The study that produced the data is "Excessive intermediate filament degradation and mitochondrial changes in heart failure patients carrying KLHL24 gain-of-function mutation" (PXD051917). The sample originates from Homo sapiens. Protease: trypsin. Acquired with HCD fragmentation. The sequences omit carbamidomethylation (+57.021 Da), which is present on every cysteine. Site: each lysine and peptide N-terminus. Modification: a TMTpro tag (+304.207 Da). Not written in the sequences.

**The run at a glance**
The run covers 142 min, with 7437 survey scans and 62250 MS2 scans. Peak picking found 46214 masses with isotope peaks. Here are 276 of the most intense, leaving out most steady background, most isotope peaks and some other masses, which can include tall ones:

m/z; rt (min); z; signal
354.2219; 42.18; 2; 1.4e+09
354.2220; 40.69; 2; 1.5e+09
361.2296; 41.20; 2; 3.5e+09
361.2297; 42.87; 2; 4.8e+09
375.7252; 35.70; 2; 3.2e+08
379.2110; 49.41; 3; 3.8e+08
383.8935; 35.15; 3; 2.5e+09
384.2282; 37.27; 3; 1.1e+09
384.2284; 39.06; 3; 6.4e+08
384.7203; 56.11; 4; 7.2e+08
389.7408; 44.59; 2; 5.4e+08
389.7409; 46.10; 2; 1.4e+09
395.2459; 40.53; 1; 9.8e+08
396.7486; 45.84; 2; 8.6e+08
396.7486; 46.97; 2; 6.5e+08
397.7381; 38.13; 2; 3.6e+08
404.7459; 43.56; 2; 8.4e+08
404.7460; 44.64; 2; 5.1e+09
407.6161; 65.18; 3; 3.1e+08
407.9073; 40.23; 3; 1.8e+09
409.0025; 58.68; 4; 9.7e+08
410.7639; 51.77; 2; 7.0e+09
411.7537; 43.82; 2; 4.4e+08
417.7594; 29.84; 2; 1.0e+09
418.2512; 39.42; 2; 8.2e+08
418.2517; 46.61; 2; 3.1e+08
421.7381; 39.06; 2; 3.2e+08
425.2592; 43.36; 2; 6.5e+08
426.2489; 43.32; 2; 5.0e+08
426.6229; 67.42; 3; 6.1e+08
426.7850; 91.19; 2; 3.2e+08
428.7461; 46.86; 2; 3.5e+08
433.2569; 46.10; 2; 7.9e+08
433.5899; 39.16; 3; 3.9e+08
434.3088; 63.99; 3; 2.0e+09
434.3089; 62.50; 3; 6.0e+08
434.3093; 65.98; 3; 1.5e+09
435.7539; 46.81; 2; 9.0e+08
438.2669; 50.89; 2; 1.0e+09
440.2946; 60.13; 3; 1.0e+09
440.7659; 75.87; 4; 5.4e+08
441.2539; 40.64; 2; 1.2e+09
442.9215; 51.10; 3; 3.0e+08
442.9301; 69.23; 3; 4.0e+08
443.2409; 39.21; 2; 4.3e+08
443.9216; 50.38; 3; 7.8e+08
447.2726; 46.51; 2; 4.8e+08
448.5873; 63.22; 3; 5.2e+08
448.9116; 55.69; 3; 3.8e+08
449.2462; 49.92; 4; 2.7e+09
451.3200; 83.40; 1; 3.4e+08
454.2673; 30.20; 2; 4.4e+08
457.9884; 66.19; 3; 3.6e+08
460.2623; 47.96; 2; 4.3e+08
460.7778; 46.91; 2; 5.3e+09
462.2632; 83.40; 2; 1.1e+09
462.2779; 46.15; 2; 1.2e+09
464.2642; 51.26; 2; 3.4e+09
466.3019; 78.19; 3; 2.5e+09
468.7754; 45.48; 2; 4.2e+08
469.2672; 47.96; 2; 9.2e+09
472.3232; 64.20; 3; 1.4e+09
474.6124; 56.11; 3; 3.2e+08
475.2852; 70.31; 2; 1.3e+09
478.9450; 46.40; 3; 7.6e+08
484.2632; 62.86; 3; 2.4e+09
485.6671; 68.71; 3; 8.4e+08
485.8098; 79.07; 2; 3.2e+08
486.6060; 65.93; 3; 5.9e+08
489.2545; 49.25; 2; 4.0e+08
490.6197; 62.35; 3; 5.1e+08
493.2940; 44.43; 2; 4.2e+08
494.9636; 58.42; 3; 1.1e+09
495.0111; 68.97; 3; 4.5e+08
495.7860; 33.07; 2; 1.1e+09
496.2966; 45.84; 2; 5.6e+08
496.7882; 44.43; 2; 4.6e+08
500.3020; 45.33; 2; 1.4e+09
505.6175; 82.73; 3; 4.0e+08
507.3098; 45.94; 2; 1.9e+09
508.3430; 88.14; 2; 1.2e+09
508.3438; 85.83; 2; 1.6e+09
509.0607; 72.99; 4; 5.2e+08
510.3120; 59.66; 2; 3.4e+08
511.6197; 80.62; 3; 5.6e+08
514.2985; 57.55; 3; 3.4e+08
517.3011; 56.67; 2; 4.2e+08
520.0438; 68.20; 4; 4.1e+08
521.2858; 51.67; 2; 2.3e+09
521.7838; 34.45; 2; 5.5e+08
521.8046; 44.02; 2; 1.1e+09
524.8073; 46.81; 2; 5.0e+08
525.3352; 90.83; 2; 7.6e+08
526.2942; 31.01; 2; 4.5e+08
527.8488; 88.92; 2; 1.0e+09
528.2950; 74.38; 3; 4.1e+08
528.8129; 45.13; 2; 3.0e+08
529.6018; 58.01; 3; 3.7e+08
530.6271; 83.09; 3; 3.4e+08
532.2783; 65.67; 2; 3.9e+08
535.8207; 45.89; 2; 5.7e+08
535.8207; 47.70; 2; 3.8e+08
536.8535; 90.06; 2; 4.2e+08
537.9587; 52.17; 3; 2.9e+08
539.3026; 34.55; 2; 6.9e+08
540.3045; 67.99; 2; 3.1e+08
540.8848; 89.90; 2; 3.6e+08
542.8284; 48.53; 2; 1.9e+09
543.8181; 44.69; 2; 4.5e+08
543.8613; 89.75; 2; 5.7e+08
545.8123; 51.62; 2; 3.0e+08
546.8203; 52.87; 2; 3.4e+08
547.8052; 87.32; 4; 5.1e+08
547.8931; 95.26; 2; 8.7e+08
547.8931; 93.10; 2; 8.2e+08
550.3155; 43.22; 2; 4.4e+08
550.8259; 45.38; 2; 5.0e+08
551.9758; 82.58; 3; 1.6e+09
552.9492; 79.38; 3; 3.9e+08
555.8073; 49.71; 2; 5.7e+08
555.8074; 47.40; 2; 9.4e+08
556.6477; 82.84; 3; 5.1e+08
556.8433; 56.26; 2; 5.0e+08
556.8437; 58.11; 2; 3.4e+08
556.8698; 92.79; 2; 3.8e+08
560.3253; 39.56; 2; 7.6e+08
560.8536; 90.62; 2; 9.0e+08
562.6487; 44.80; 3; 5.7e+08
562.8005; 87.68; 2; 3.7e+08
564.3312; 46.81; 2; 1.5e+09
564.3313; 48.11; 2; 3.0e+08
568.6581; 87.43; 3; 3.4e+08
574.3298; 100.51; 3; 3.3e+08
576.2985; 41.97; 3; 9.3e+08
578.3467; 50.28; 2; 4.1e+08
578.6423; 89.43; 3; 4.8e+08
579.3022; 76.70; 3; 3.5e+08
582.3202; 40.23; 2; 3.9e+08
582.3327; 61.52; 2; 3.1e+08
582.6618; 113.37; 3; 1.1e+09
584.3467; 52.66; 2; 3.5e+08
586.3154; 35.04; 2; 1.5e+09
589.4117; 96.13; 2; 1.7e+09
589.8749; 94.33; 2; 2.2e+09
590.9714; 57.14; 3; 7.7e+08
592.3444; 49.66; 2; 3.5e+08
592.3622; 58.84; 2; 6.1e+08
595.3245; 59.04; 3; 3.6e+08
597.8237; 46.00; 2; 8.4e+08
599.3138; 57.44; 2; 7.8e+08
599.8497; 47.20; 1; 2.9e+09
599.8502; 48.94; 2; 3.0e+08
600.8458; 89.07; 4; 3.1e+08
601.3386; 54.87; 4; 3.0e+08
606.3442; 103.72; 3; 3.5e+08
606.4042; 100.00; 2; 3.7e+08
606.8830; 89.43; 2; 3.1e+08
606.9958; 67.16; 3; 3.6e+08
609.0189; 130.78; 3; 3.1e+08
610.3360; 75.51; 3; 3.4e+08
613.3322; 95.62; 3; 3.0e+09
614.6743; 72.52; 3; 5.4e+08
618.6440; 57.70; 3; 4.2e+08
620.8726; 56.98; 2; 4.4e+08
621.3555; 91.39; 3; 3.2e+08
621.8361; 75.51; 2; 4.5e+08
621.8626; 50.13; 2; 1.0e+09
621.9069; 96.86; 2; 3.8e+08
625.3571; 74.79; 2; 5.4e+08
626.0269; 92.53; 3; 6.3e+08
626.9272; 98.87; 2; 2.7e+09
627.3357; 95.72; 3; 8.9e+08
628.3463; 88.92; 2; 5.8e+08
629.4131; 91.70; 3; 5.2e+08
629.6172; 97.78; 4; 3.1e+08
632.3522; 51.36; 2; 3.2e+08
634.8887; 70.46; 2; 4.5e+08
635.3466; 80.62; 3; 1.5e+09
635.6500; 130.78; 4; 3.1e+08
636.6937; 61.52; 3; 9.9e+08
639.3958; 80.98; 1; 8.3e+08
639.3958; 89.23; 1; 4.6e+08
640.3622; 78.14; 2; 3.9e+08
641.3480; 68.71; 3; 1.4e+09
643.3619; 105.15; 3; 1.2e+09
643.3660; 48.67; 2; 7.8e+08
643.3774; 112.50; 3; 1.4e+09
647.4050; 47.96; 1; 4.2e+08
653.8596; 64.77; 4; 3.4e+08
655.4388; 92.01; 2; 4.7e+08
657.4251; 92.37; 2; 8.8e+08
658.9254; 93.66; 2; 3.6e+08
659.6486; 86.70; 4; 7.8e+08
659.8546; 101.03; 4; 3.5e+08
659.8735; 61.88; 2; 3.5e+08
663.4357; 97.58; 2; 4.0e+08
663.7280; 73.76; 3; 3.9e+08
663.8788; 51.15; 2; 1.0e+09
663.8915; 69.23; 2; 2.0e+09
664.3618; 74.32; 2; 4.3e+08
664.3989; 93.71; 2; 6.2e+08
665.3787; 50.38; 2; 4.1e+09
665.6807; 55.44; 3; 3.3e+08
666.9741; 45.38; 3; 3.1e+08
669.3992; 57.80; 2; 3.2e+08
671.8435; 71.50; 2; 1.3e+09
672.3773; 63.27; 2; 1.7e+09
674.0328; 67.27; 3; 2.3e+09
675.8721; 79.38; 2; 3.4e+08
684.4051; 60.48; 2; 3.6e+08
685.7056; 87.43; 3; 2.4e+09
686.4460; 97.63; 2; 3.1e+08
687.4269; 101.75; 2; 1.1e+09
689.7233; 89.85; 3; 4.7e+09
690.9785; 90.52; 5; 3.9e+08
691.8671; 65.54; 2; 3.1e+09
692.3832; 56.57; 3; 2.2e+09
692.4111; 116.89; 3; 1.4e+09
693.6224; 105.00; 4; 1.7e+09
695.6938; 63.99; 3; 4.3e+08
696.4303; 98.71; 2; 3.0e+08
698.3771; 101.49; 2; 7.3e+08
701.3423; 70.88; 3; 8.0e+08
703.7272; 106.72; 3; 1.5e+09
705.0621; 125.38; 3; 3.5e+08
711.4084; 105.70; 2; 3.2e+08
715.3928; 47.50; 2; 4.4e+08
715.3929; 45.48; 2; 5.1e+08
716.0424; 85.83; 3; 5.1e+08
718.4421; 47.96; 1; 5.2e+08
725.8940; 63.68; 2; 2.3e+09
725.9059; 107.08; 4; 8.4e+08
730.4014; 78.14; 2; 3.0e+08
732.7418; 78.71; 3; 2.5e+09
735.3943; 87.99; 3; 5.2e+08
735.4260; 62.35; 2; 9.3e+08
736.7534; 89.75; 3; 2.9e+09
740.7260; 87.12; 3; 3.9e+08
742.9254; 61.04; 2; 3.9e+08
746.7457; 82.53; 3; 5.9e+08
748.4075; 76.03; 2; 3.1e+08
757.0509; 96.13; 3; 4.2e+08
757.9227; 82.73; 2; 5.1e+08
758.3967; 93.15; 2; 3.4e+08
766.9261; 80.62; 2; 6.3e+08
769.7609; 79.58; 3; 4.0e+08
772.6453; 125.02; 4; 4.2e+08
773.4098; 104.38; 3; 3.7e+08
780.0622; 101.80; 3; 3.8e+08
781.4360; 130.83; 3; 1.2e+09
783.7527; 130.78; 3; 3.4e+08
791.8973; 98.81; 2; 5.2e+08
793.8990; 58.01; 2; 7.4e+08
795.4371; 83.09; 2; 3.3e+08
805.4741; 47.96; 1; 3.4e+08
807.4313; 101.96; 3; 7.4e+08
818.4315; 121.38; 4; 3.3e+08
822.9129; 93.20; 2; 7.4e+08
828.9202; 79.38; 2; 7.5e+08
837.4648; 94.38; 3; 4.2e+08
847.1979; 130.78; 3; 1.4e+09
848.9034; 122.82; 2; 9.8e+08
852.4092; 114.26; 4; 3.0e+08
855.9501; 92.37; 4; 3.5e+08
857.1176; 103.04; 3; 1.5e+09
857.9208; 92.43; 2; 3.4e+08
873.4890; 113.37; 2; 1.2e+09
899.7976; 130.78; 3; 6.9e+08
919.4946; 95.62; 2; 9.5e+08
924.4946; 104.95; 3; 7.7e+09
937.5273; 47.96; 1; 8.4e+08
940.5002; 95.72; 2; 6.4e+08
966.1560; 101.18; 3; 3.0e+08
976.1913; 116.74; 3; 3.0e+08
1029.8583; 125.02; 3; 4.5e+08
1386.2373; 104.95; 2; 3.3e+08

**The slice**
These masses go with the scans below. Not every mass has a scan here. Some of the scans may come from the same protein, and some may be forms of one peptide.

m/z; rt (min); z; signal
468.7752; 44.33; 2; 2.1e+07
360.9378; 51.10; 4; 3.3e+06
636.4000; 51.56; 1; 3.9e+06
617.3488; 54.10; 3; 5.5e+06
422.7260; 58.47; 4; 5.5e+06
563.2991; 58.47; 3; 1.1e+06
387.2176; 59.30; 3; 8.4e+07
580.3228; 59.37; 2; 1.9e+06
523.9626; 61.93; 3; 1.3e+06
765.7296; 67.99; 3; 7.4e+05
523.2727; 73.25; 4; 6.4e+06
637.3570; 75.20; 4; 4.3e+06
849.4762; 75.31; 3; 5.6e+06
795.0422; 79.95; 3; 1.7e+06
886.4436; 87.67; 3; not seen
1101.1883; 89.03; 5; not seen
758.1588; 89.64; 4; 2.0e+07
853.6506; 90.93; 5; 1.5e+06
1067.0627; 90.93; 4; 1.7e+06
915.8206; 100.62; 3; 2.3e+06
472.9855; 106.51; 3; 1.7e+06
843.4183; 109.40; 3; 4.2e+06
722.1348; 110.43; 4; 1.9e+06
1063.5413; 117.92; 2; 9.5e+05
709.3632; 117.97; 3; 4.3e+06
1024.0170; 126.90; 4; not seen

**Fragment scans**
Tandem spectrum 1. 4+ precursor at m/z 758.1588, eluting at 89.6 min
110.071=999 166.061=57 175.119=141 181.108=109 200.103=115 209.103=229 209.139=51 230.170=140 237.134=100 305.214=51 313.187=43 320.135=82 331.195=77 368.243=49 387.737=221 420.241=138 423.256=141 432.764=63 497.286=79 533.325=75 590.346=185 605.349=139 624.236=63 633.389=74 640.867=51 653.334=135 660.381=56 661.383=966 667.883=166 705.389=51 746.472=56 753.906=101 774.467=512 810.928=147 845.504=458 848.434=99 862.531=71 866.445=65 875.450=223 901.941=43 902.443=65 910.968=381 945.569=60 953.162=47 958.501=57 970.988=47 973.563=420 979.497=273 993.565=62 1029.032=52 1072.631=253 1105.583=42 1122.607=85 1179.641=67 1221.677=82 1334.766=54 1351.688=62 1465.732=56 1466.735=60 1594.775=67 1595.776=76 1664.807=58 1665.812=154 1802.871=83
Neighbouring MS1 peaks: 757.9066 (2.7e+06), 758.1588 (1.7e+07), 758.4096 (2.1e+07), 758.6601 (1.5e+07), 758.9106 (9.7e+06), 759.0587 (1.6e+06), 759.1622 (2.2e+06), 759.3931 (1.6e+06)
First choice: DLGALAQVHAENGDIVEEEQKR (99%)
Source protein: Dihydropyrimidinase-related protein 4 (DPYSL4, O14531)
Peak assignments:
110.071  immonium H
661.383  b4
774.467  b5
845.504  b6
973.563  b7
910.968  y13++
979.497  y14++
1072.631  b8
209.103  internal HA
875.450  y12++
590.346  b3
667.883  y8++
810.928  y11++
175.119  y1
605.349  b9++
420.241  b1
653.334  y14+++
200.103  internal AQ
181.108  internal HA-CO
753.906  y10++
237.134  internal VH
848.434  b14++
1122.607  y6
1221.677  y7
497.286  y5++
533.325  b2
633.389  a4
866.445  y12-H2O++
432.764  y4++
993.565  y5
945.569  a7
746.472  a5
1334.766  y8
1029.032  y15++
209.139  internal VH-CO
305.214  tag ion
640.867  b10++
705.389  b11++
368.243  y3++
970.988  y14-NH3++
313.187  internal LAQ
1105.583  y6-NH3

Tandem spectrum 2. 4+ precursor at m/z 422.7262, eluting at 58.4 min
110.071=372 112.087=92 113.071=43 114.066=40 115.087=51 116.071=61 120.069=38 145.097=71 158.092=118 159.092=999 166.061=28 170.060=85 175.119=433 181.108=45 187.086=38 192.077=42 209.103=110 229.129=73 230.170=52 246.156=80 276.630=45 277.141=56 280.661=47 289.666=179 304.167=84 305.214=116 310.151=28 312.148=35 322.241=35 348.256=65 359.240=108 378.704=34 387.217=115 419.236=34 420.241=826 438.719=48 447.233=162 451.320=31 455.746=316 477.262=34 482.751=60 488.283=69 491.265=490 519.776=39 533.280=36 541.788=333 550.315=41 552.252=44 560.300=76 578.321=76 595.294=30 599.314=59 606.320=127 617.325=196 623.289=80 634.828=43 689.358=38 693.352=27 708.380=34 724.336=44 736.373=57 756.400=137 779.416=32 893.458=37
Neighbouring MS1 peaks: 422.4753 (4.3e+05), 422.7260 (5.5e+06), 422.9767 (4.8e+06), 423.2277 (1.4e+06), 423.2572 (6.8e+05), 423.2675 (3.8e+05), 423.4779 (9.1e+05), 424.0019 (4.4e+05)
First choice: DWTAHREEIAR (99%)
Source protein: Centrosomal protein of 170 kDa (CEP170, Q5SW79) (or a close relative)
Peak assignments:
159.092  immonium W
420.241  b1
491.265  y8++
175.119  y1
110.071  immonium H
541.788  y9++
455.746  y7++
617.325  y5
447.233  y7-NH3++
756.400  y6-NH3
606.320  b2
158.092  y1-NH3
305.214  tag ion
387.217  y6++
209.103  internal AH
359.240  y3
112.087  immonium R-NH3
304.167  y7+++
246.156  y2
578.321  a2
229.129  y2-NH3
488.283  y4
482.751  y8-NH3++
599.314  y5-H2O
181.108  internal AH-CO
552.252  internal HREE
634.828  y10++
689.358  b3-H2O
893.458  y7-NH3
533.280  y9-NH3++
378.704  y6-NH3++
310.151  internal TAH

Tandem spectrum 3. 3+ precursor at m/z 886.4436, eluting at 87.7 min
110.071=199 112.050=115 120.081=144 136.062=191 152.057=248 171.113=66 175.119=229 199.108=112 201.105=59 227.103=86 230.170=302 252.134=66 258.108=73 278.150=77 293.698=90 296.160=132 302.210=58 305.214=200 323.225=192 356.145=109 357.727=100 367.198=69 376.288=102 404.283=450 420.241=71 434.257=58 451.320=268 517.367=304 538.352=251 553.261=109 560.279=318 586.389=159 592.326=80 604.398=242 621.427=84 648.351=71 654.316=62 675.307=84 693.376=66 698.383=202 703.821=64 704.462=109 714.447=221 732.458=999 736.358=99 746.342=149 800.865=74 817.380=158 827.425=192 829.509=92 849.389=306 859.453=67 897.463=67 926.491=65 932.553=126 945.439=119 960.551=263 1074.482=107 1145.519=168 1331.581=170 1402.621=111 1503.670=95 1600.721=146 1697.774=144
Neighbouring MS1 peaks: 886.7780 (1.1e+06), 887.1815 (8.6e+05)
First choice: VLSQPMPPTAGEAEQAADQQER (99%)
Source protein: Hsp70-binding protein 1 (HSPBP1, Q9NZL4)
Peak assignments:
732.458  b4
404.283  b1
560.279  y4
849.389  y16++
517.367  b2
960.551  b6
604.398  b3
175.119  y1
714.447  b4-H2O
305.214  tag ion
1331.581  y12
1145.519  y10
586.389  b3-H2O
817.380  y7
746.342  y6
1600.721  y15
1697.774  y16
296.160  internal PPT
932.553  a6
945.439  y8
199.108  internal PT
1402.621  y13
553.261  internal PPTAGE
704.462  a4
1074.482  y9
376.288  a1
1503.670  y14
829.509  b5
675.307  y5
278.150  internal PPT-H2O
800.865  y15++
258.108  internal EQ
367.198  internal PPTA
171.113  internal PT-CO

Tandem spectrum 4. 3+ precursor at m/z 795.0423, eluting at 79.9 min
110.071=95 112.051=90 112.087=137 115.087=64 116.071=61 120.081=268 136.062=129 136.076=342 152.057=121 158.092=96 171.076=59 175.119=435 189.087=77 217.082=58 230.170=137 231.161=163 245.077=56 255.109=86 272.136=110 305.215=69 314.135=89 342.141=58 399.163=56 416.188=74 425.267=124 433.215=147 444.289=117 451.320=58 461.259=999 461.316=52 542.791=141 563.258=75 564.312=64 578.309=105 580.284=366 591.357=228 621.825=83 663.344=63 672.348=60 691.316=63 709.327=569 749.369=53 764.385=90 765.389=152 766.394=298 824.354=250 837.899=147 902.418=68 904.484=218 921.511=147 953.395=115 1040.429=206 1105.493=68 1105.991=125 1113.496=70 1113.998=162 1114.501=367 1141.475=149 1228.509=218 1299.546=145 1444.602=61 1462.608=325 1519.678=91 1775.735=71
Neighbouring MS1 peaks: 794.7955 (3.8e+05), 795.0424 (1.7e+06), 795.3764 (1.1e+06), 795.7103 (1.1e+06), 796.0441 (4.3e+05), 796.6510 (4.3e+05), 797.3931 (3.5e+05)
First choice: RFPTDYASTSEDEFGSNR (99%)
Source protein: Centrosomal protein of 170 kDa (CEP170, Q5SW79)
Peak assignments:
461.259  b5++
709.327  y6
175.119  y1
580.284  y5
136.076  immonium Y
1462.608  y13
120.081  immonium F
824.354  y7
591.357  b2-NH3
1228.509  y11
904.484  b5-NH3
1040.429  y9
231.161  b1++
1141.475  y10
837.899  b12++
921.511  b5
433.215  y4
1299.546  y12
542.791  b6++
112.087  immonium R-NH3
953.395  y8
272.136  y2-NH3
578.309  b7++
158.092  y1-NH3
314.135  internal PTD
621.825  b8++
189.087  internal ST
563.258  y5-NH3
416.188  y4-NH3
1775.735  y16
305.215  tag ion
902.418  b13++
691.316  y6-H2O
663.344  b9-H2O++
1444.602  y13-H2O
672.348  b9++
171.076  internal ST-H2O
217.082  internal TD
245.077  internal ED
461.316  b1

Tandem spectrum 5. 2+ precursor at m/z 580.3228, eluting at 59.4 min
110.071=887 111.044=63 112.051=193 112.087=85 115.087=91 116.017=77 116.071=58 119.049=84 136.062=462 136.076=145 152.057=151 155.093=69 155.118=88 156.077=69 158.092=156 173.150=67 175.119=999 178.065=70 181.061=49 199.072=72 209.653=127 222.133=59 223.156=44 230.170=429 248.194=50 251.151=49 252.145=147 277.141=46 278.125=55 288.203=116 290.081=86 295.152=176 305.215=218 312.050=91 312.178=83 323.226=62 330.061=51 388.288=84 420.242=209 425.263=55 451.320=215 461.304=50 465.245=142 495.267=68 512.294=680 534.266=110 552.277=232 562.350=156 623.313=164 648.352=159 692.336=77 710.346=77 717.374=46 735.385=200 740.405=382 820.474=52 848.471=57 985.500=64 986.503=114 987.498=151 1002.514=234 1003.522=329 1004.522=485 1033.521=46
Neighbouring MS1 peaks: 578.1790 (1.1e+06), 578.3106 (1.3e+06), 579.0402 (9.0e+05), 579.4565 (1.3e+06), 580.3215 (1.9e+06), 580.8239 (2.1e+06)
First choice: DLDSLHR (99%)
Source protein: Thioredoxin domain-containing protein 5 (TXNDC5, Q8NBS9)
Peak assignments:
175.119  y1
110.071  immonium H
512.294  y4
740.405  y6
305.215  tag ion
420.242  b1
735.385  b4
295.152  y2-NH3
648.352  b3
158.092  y1-NH3
112.087  immonium R-NH3
312.178  y2
495.267  y4-NH3
848.471  b5
425.263  y3
820.474  a5
717.374  b4-H2O

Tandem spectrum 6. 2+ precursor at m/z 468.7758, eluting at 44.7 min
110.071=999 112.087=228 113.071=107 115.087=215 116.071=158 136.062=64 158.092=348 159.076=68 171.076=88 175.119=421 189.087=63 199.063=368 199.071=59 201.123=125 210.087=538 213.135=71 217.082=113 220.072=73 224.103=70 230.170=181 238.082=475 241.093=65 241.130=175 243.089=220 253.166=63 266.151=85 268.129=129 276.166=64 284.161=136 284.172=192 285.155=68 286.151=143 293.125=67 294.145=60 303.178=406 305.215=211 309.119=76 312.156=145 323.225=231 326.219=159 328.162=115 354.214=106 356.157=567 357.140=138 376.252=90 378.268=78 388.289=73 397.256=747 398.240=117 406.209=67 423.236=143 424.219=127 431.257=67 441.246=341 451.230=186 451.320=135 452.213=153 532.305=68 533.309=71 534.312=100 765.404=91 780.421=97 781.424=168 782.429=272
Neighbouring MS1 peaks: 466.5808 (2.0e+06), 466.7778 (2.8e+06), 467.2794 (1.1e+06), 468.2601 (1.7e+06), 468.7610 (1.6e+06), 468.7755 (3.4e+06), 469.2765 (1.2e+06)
First choice: unidentified

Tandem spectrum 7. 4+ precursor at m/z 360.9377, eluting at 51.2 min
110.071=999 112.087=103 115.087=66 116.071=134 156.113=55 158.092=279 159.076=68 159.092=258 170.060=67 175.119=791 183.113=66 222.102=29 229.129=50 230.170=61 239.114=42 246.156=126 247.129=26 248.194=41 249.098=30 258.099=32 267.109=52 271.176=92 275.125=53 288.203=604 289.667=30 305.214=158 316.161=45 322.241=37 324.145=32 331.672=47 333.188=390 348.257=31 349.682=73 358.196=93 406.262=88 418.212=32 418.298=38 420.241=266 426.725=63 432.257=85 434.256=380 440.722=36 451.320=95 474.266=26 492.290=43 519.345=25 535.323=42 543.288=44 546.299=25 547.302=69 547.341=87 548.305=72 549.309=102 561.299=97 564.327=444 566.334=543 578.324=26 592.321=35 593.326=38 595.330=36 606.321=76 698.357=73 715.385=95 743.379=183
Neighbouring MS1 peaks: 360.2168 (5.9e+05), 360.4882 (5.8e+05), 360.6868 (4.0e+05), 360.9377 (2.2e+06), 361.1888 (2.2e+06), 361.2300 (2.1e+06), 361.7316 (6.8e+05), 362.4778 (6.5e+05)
First choice: DWHHEVSAR (99%)
Source protein: Isoform 2 of PDZ and LIM domain protein 5 (PDLIM5, Q96HC4-2) (or a close relative)
Peak assignments:
110.071  immonium H
175.119  y1
333.188  y3
158.092  y1-NH3
420.241  b1
159.092  immonium W
743.379  b3
305.214  tag ion
246.156  y2
112.087  immonium R-NH3
561.299  y5
715.385  a3
432.257  y4
606.321  b2
698.357  y6
349.682  y6++
159.076  internal SA
275.125  internal HH
267.109  internal HE
229.129  y2-NH3
316.161  y3-NH3
543.288  y5-H2O
239.114  internal HE-CO
440.722  b4++
324.145  internal WH
418.212  y7++
249.098  internal HE-H2O
247.129  internal HH-CO
578.324  a2

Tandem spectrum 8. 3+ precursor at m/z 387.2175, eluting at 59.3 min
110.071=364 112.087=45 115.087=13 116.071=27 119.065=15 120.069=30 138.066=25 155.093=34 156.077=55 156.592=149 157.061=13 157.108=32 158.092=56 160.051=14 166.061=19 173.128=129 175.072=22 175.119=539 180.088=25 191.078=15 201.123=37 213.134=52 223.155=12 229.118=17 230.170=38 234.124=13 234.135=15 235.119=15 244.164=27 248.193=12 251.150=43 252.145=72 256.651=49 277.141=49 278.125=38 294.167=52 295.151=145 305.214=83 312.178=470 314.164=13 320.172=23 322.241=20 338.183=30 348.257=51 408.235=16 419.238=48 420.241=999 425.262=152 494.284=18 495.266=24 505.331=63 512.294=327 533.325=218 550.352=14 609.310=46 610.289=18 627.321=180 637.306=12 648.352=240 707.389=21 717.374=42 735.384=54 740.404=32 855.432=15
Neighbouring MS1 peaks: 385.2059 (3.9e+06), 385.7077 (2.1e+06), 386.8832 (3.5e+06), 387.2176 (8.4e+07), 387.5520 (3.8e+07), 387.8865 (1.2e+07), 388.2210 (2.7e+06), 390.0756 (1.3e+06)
The same neutral mass as scan 5, in a different charge state and at about the same time. Recurring here: that scan's b1, b3, b4, y1, y2, y3, y4 and y6.
First choice: DLDSLHR (99%)
Source protein: Thioredoxin domain-containing protein 5 (TXNDC5, Q8NBS9)
Peak assignments:
420.241  b1
175.119  y1
312.178  y2
110.071  immonium H
512.294  y4
648.352  b3
533.325  b2
627.321  y5
425.262  y3
156.592  y2++
295.151  y2-NH3
173.128  internal SL-CO
305.214  tag ion
505.331  a2
158.092  y1-NH3
735.384  b4
294.167  y2-H2O
213.134  y3++
256.651  y4++
609.310  y5-H2O
112.087  immonium R-NH3
251.150  internal LH
717.374  b4-H2O
201.123  internal SL
157.108  y1-H2O
740.404  y6
338.183  internal SLH
495.266  y4-NH3
320.172  internal SLH-H2O
707.389  a4
610.289  y5-NH3
494.284  y4-H2O
229.118  internal LD
408.235  y3-NH3
314.164  y5++
223.155  internal LH-CO

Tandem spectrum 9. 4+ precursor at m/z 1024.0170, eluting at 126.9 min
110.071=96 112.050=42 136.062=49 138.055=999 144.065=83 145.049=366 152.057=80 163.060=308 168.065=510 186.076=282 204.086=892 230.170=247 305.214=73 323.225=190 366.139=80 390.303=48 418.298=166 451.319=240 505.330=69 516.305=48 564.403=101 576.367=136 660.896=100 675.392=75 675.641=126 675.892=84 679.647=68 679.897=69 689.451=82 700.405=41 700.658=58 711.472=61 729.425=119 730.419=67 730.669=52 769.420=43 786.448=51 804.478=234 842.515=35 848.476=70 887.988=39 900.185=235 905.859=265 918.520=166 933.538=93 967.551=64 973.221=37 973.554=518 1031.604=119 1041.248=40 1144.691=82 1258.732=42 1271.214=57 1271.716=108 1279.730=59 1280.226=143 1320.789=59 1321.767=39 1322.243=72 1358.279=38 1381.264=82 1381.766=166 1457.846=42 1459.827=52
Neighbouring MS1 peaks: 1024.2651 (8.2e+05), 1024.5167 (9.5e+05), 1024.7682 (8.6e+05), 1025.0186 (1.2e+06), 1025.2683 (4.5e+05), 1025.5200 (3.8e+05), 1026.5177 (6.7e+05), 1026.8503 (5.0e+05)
First choice: unknown

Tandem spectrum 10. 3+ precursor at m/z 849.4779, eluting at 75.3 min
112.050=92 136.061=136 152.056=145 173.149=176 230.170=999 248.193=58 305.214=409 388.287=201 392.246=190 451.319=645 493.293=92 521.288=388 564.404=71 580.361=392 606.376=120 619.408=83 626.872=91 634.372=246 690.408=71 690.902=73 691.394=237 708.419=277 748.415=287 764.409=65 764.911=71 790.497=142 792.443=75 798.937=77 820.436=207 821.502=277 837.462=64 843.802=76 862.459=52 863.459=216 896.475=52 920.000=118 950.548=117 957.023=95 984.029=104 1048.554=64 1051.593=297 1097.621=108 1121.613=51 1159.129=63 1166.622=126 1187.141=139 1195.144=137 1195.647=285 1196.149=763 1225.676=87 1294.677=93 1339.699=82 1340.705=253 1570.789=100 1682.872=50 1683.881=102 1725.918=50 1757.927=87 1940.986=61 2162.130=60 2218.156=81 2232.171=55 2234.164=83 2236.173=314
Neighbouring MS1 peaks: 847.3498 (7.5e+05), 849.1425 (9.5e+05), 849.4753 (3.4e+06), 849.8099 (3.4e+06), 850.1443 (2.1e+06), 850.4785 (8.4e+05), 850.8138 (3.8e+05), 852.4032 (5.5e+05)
First choice: SEIGEKQDTELQEK (99%)
Source protein: Centrosomal protein of 170 kDa (CEP170, Q5SW79)
Peak assignments:
451.319  y1
305.214  tag ion
580.361  y2
521.288  b2
1051.593  y6
748.415  b8++
708.419  y3
821.502  y4
634.372  b3
691.394  b4
863.459  b10++
820.436  b5
392.246  b1
1166.622  y7
606.376  a3
920.000  b11++
950.548  y5
984.029  b12++
957.023  y11++
1294.677  y8
493.293  a2
626.872  b6++
798.937  b9++
843.802  precursor-NH3+++
792.443  a5
690.902  b7++
690.408  y3-H2O
1048.554  b13++
1725.918  b10

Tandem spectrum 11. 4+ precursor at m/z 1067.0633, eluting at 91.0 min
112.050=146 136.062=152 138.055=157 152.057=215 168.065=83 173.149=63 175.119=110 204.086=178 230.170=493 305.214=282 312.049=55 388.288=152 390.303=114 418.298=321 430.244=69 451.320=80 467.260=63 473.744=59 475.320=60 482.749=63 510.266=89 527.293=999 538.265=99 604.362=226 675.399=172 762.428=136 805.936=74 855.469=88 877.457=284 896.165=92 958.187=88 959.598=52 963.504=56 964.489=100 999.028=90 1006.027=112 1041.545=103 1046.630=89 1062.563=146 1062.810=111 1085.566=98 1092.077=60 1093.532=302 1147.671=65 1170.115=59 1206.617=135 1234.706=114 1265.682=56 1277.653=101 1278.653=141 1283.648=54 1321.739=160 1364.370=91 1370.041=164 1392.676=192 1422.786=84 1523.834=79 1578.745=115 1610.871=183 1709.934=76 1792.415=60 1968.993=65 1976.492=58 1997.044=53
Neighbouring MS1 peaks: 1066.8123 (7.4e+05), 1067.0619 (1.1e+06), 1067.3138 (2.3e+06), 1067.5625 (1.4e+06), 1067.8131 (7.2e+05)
First choice: LGEASDSELADADKASVASEVSTTSSTSKPPTGR at M+1 (99%)
Source protein: Centrosomal protein of 170 kDa (CEP170, Q5SW79)
Peak assignments:
527.293  y5
418.298  b1
1093.532  b8
877.457  b6
305.214  tag ion
604.362  b3
1392.676  b11
1610.871  y13
675.399  b4
1321.739  y10
1062.563  precursor-NH3++++
1278.653  b10 iso1
762.428  b5
1206.617  b9
1578.745  b13
1234.706  y9
390.303  a1
1006.027  b14++
1062.810  precursor-NH3++++ iso1
175.119  y1
1041.545  b15++
1277.653  b10
964.489  b7
896.165  y21+++
999.028  y17++
1046.630  y7
510.266  y5-NH3
855.469  y14++
958.187  y23+++
1422.786  y11
1523.834  y12
1709.934  y14
805.936  y13++
430.244  y4
1147.671  y8
1092.077  y19++
475.320  b2
1170.115  b18++
963.504  y16++
1997.044  y17
959.598  y6

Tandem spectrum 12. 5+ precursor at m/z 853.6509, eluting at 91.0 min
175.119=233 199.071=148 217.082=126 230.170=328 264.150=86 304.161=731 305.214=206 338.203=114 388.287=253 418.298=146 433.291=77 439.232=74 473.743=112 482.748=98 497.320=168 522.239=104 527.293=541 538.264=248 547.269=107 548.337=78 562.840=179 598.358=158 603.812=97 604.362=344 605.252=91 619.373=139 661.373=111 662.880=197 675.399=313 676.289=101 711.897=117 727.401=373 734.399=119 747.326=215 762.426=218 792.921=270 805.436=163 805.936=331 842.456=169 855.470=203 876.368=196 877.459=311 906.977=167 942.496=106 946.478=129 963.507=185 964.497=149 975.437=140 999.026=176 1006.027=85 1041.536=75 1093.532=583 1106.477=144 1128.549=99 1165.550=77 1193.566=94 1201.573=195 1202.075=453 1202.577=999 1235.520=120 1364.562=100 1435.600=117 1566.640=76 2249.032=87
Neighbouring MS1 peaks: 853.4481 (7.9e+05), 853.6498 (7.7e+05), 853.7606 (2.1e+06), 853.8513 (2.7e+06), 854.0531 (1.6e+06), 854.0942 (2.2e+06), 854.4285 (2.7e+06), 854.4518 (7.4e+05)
First choice: LGEASDSELADADKASVASEVSTTSSTSKPPTGR (99%)
Source protein: Centrosomal protein of 170 kDa (CEP170, Q5SW79)
Peak assignments:
1093.532  b8
527.293  y5
604.362  b3
805.936  y13++
675.399  b4
877.459  b6
175.119  y1
762.426  b5
305.214  tag ion
855.470  y14++
963.507  y16++
999.026  y17++
964.497  b7
418.298  b1
619.373  internal ADK
946.478  b7-H2O
734.399  internal DADK
711.897  y11++
661.373  y10++
264.150  y5++
1006.027  b14++
1041.536  b15++

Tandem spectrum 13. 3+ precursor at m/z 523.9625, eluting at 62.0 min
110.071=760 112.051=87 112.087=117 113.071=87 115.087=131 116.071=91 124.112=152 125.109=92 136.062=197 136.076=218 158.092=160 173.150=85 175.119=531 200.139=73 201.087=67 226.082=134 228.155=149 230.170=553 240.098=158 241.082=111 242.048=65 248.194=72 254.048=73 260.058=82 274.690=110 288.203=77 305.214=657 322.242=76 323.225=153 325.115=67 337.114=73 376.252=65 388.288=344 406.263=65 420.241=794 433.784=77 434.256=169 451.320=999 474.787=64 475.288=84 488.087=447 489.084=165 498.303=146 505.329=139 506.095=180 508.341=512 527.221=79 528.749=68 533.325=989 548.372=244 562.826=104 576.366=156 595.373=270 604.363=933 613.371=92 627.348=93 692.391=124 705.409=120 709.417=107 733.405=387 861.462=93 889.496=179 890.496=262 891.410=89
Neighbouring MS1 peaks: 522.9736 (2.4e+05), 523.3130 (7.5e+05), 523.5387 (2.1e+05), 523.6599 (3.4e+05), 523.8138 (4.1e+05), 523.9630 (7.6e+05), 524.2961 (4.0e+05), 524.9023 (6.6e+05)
First choice: DLAEQNSGK (99%)
Source protein: VWFA and cache domain-containing protein 1 (CACHD1, Q5VU97)
Peak assignments:
451.320  y1
533.325  b2
604.363  b3
420.241  b1
305.214  tag ion
508.341  y2
733.405  b4
595.373  y3
576.366  a3
505.329  a2
692.391  y4-NH3
705.409  a4
709.417  y4
861.462  b5

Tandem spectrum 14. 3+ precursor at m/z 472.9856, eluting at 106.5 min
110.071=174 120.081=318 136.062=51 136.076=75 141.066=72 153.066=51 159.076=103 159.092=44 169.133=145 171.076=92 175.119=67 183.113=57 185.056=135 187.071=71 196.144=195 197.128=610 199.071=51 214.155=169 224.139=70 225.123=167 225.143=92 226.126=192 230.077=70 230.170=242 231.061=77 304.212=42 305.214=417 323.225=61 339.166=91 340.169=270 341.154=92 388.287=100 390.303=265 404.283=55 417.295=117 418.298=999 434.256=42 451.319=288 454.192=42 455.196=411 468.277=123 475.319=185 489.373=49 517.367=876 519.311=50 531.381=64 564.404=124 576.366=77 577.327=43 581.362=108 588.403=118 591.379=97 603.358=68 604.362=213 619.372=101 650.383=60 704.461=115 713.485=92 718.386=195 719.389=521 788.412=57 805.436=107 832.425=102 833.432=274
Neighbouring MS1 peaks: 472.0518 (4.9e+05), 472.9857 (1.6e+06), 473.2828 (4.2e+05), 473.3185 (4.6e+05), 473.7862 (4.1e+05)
First choice: none found

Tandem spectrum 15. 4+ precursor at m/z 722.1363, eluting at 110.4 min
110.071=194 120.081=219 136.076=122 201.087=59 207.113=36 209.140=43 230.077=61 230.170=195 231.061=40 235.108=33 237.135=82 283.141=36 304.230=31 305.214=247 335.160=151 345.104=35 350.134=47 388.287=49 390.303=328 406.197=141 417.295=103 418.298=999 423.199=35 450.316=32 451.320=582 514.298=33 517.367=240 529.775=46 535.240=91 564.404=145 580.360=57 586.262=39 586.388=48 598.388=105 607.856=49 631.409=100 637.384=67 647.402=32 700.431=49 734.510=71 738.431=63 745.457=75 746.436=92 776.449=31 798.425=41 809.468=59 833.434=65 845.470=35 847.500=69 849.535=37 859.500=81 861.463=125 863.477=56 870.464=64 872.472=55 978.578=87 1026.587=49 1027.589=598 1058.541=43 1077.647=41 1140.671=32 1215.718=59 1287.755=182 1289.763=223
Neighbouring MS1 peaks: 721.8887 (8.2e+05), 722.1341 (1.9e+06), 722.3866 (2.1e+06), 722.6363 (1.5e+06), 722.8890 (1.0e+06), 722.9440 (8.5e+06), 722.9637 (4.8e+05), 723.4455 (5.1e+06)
First choice: IVNDDQSFYADVHVEDGLIK (99%)
Source protein: Dihydropyrimidinase-related protein 4 (DPYSL4, O14531)
Peak assignments:
418.298  b1
451.320  y1
390.303  a1
305.214  tag ion
517.367  b2
120.081  immonium F
110.071  immonium H
564.404  y2
861.463  b5
136.076  immonium Y
631.409  b3
746.436  b4
978.578  y6
237.135  internal VH
734.510  y4
230.077  internal ND
607.856  y8++
350.134  internal YAD
1058.541  b7-H2O
209.140  internal VH-CO
1077.647  y7
231.061  internal DD
849.535  y5
207.113  internal SF-CO
345.104  internal NDD
423.199  internal ADVH
235.108  internal SF
Likely interfering peptide: LPANFFK, 2+, precursor 722.94. Ions: b3 586.388, y2 598.388, b4 700.431, y3 745.457, b5 847.500, y4 859.500, y6 1027.589

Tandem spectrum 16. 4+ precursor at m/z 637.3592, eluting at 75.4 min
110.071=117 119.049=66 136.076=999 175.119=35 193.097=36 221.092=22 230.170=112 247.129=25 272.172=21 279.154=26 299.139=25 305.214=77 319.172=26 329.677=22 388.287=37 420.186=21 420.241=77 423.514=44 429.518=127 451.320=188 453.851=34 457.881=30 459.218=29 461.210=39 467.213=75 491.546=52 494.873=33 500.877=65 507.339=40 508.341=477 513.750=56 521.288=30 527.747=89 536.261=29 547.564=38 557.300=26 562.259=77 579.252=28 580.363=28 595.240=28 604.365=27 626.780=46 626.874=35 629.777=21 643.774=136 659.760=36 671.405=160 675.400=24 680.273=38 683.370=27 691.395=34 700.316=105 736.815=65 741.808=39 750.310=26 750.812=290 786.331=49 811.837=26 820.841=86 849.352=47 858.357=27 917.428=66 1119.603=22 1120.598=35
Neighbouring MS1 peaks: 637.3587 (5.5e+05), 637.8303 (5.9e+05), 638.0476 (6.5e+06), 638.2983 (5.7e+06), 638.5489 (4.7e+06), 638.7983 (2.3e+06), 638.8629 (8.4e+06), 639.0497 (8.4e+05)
The same neutral mass as scan 10, in a different charge state and at about the same time. Recurring here: scan 10's b2, b4, b6++, y1 and y2.
First choice: SEIGEKQDTELQEK (90%)
Source protein: Centrosomal protein of 170 kDa (CEP170, Q5SW79)
Peak assignments:
451.320  y1
305.214  tag ion
626.874  b6++
691.395  b4
521.288  b2
580.363  y2

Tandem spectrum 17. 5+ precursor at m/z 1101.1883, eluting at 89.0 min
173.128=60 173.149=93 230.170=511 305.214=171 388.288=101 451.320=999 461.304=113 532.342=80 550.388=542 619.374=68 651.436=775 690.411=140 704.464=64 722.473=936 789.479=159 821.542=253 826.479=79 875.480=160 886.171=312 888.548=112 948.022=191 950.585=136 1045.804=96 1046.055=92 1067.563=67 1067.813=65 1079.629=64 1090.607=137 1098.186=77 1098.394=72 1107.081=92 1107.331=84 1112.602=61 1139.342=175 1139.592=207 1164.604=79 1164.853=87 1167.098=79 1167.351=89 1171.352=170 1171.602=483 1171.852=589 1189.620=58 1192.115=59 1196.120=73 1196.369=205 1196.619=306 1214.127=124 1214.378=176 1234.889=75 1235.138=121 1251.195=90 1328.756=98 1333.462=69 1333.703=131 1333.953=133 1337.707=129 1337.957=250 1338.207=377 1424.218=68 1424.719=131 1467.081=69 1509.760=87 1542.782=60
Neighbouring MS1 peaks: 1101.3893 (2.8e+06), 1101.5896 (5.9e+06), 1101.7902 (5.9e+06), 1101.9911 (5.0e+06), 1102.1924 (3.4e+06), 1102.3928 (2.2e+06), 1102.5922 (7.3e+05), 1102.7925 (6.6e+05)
First choice: no peptide assigned

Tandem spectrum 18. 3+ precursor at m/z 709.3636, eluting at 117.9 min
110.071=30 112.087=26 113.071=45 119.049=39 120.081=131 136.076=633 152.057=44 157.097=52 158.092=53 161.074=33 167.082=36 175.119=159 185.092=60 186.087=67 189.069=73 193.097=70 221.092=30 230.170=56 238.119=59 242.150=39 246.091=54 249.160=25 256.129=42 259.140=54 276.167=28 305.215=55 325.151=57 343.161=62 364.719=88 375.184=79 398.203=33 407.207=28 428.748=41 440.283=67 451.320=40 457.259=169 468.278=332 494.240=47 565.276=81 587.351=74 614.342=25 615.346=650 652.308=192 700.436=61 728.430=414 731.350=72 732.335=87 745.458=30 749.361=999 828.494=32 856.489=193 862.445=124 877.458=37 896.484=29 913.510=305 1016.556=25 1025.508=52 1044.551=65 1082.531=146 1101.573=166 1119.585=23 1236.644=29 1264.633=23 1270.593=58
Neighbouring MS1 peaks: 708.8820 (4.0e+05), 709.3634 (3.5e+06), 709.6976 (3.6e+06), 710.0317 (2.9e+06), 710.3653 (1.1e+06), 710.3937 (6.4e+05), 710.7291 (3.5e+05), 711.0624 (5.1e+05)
First choice: YFLQGMGYIPSASMTR (99%)
Source protein: Protein NDRG3 (NDRG3, Q9UGV2)
Peak assignments:
749.361  y7
615.346  b2
136.076  immonium Y
728.430  b3
468.278  b1
913.510  b5
856.489  b4
652.308  y6
1101.573  b7
175.119  y1
1082.531  y10
120.081  immonium F
862.445  y8
732.335  y7-NH3
565.276  y5
375.184  y7++
587.351  a2
189.069  internal GM
731.350  y7-H2O
193.097  internal GY-CO
186.087  internal QG
440.283  a1
1044.551  b6
343.161  internal PSAS
700.436  a3
185.092  internal PS
238.119  internal PSA-H2O
1270.593  y12
305.215  tag ion
246.091  internal GMG
259.140  y2-NH3
158.092  y1-NH3
1025.508  y9
157.097  internal PS-CO
494.240  y4
256.129  internal PSA
242.150  internal LQ
167.082  internal PS-H2O
161.074  internal GM-CO
828.494  a4
221.092  internal GY
896.484  b5-NH3
1236.644  a8
276.167  y2
407.207  y3
112.087  immonium R-NH3
1016.556  a6
1264.633  b8

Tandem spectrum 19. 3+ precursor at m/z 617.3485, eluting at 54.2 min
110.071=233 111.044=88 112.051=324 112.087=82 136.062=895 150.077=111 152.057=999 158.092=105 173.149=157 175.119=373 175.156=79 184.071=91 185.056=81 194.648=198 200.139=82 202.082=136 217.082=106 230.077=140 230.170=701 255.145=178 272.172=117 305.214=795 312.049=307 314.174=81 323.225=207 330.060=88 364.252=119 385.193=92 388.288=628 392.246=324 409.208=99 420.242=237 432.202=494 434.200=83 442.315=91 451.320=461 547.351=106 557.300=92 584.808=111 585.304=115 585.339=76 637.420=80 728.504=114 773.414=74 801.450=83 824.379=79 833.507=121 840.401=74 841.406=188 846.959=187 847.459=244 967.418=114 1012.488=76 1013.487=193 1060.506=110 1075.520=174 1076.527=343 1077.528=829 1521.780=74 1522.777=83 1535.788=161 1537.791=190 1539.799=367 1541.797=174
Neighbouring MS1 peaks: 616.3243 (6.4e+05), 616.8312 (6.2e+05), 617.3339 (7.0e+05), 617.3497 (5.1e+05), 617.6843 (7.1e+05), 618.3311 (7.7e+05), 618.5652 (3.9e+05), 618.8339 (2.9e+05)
First choice: DSSEEDKK (35%)
Source protein: VWFA and cache domain-containing protein 1 (CACHD1, Q5VU97), if the peptide is right
Peak assignments:
305.214  tag ion
451.320  y1
392.246  a1
420.242  b1
967.418  b6
442.315  y2++

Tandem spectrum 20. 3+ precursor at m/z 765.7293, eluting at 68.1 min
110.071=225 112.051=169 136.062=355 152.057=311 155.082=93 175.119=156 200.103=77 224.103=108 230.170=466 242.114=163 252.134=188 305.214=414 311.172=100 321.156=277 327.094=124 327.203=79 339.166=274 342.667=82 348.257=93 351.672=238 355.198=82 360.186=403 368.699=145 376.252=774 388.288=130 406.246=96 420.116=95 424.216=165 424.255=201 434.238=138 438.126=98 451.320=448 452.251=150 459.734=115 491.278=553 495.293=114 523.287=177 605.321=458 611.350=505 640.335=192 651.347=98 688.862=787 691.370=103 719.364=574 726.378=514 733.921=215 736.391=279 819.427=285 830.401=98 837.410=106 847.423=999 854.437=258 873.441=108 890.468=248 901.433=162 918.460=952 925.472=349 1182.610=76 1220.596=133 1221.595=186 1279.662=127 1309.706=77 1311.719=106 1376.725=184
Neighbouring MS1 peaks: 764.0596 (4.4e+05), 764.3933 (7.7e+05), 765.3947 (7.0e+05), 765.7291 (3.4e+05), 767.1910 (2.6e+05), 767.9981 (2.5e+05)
First choice: ADNNQAPPGSIAQDCK at M+1 (99%)
Source protein: Double-stranded RNA-binding protein Staufen homolog 2 (STAU2, Q9NUL3)
Peak assignments:
847.423  b5
918.460  b6
688.862  y10++
376.252  b1
719.364  b4
491.278  b2
726.378  y3
611.350  y2
605.321  b3
451.320  y1
305.214  tag ion
925.472  y5
819.427  a5
339.166  internal PPGS
854.437  y4
890.468  a6
640.335  y9++
252.134  internal PPG
1376.725  y10
523.287  internal PPGSIA
242.114  internal PGS
901.433  b6-NH3
452.251  internal PPGSI
1279.662  y9
224.103  internal PGS-H2O
837.410  y4-NH3
691.370  a4
830.401  b5-NH3
348.257  a1
155.082  internal PG
355.198  internal PGSI
200.103  internal QA
1182.610  y8

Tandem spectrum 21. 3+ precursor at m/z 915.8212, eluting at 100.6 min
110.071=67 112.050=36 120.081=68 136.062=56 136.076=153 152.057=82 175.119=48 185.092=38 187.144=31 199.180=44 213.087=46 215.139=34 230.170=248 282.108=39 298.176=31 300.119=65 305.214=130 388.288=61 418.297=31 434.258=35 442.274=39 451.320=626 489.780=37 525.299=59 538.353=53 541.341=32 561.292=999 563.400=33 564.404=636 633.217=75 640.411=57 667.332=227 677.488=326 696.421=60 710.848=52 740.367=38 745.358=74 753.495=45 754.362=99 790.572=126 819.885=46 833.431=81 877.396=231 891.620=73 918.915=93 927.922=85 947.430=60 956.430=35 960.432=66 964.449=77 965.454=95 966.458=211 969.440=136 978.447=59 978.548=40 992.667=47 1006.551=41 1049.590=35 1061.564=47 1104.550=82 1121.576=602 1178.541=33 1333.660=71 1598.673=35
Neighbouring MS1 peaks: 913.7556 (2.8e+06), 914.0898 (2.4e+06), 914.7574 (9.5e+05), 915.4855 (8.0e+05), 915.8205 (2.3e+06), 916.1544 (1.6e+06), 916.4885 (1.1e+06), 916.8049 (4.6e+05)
First choice: ERSESLDPDSSMDTTLILK (99%)
Source protein: Centrosomal protein of 170 kDa (CEP170, Q5SW79)
Peak assignments:
561.292  b7++
564.404  y2
451.320  y1
1121.576  b7
677.488  y3
877.396  b13++
667.332  b9++
969.440  b15-H2O++
305.214  tag ion
790.572  y4
754.362  b11++
918.915  b14-H2O++
927.922  b14++
1104.550  b7-NH3
633.217  internal PDSSMD
745.358  b11-H2O++
891.620  y5
1333.660  b9
300.119  internal PDS
978.447  b15++
710.848  b10++
992.667  y6
819.885  b12++
213.087  internal DP
1006.551  b6
978.548  a6
282.108  internal PDS-H2O
185.092  internal DP-CO
434.258  b1
215.139  internal TL
187.144  internal TL-CO

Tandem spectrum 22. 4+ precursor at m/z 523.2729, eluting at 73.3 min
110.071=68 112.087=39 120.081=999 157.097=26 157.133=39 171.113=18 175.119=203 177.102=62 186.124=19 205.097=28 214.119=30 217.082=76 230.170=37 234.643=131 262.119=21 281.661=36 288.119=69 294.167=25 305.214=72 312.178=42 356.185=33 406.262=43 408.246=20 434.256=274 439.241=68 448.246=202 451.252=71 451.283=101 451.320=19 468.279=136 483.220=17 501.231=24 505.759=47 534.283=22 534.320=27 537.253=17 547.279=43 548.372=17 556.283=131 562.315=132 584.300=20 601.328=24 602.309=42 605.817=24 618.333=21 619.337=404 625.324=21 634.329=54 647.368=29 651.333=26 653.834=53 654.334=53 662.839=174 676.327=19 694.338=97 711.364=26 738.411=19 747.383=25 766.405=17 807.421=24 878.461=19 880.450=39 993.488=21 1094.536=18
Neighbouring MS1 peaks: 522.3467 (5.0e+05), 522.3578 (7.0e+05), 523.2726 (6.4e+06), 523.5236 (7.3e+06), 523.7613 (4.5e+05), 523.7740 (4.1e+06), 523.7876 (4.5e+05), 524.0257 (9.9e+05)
First choice: EQGFGGVTDAIGADHRR (99%)
Source protein: Dihydroorotate dehydrogenase (quinone), mitochondrial (DHODH, Q02127)
Peak assignments:
120.081  immonium F
619.337  b3
434.256  b1
175.119  y1
448.246  y8++
662.839  y13++
468.279  y3
562.315  b2
556.283  y10++
234.643  y3++
694.338  y6-NH3
217.082  internal TD
305.214  tag ion
451.252  y3-NH3
288.119  internal TDA
110.071  immonium H
439.241  y8-H2O++
177.102  internal GF-CO
634.329  y12++
654.334  y13-H2O++ iso1
653.834  y13-H2O++
505.759  y9++
547.279  y10-H2O++
406.262  a1
602.309  b3-NH3
880.450  b6
112.087  immonium R-NH3
356.185  y6++
214.119  internal GGV
205.097  internal GF
534.320  a2
157.097  internal GV
711.364  y6
294.167  internal HR
807.421  y7-NH3
601.328  b3-H2O
605.817  y11++
262.119  internal GFG
625.324  y12-H2O++
993.488  y9-NH3
738.411  a4
878.461  y8-NH3
1094.536  y10-NH3
171.113  internal IG
766.405  b4

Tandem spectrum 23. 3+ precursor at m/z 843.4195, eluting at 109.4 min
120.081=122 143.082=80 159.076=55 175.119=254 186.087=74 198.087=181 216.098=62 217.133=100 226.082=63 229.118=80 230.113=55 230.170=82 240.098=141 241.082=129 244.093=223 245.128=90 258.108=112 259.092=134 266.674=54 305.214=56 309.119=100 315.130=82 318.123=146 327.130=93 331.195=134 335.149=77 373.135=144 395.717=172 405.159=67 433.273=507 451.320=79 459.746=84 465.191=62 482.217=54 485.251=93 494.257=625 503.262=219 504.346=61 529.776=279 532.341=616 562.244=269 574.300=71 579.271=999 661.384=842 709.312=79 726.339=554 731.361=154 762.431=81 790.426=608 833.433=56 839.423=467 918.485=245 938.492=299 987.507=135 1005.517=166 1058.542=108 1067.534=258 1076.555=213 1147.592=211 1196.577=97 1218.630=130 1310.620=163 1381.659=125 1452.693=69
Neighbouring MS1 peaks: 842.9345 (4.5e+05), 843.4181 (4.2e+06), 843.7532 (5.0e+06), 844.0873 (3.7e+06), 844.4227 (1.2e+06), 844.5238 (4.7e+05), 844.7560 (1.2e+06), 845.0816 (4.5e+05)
First choice: QVEEQSAAANEEVLFPFCR (99%)
Source protein: Centrosomal protein of 170 kDa (CEP170, Q5SW79)
Peak assignments:
579.271  y4
661.384  b3
532.341  b2
790.426  b4
726.339  y5
433.273  b1
839.423  y6
938.492  y7
562.244  y4-NH3
1067.534  y8
175.119  y1
918.485  b5
244.093  internal NE
1076.555  b7
1147.592  b8
198.087  internal QS-H2O
1005.517  b6
1310.620  y10
318.123  y2-NH3
373.135  internal NEE
240.098  internal EQ-H2O
987.507  b6-H2O
259.092  internal EE
1218.630  b9
241.082  internal EE-H2O
1381.659  y11
120.081  immonium F
258.108  internal EQ
1058.542  b7-H2O
217.133  internal FP-CO
1196.577  y9
245.128  internal FP
315.130  internal ANE
762.431  a4
143.082  internal AA
229.118  internal VE
709.312  y5-NH3
335.149  y2
186.087  internal AN
1452.693  y12
405.159  internal PFC
226.082  internal NE-H2O
465.191  y3-NH3
216.098  internal QS
504.346  a2
305.214  tag ion
230.113  internal SAA
159.076  internal SA
482.217  y3

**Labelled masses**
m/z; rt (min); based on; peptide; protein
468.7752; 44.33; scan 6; unassigned; -
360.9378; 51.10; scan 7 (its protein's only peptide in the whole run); DWHHEVSAR; PDLIM5 (or a close relative) (rests on one peptide)
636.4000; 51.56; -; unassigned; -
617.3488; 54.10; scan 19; DSSEEDKK (only a guess); CACHD1, if the peptide is right
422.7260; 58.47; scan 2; DWTAHREEIAR; CEP170 (or a close relative)
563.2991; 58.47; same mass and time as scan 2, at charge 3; DWTAHREEIAR; CEP170 (or a close relative)
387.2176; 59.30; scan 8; DLDSLHR; TXNDC5
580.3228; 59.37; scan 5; DLDSLHR; TXNDC5
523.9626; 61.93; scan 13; DLAEQNSGK; CACHD1
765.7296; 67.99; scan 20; ADNNQAPPGSIAQDCK at M+1; STAU2
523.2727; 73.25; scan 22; EQGFGGVTDAIGADHRR; DHODH
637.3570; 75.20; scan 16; SEIGEKQDTELQEK; CEP170
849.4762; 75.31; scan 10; SEIGEKQDTELQEK; CEP170
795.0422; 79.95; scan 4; RFPTDYASTSEDEFGSNR; CEP170
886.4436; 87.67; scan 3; VLSQPMPPTAGEAEQAADQQER; HSPBP1
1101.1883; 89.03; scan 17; unassigned; -
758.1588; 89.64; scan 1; DLGALAQVHAENGDIVEEEQKR; DPYSL4
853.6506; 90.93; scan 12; LGEASDSELADADKASVASEVSTTSSTSKPPTGR; CEP170
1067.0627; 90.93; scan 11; LGEASDSELADADKASVASEVSTTSSTSKPPTGR at M+1; CEP170
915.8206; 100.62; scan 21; ERSESLDPDSSMDTTLILK; CEP170
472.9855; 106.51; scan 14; unassigned; -
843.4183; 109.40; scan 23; QVEEQSAAANEEVLFPFCR; CEP170
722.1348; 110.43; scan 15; IVNDDQSFYADVHVEDGLIK; DPYSL4
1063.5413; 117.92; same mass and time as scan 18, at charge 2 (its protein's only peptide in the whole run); YFLQGMGYIPSASMTR; NDRG3 (rests on one peptide)
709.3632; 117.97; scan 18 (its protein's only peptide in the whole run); YFLQGMGYIPSASMTR; NDRG3 (rests on one peptide)
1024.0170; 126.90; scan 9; unassigned; -

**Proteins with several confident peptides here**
- Scans 1 and 15: 2 peptides of Dihydropyrimidinase-related protein 4 (DPYSL4, O14531). These scans cover residues 24-43 and 190-211 of its 572 residues.
- Scans 2, 4, 10, 11, 12, 16, 21 and 23: 6 peptides of Centrosomal protein of 170 kDa (CEP170, Q5SW79). These scans cover residues 218-236, 667-680, 877-895, 1108-1141, 1232-1249 and 1294-1304 of its 1584 residues. 1 of the peptides could also come from a close relative.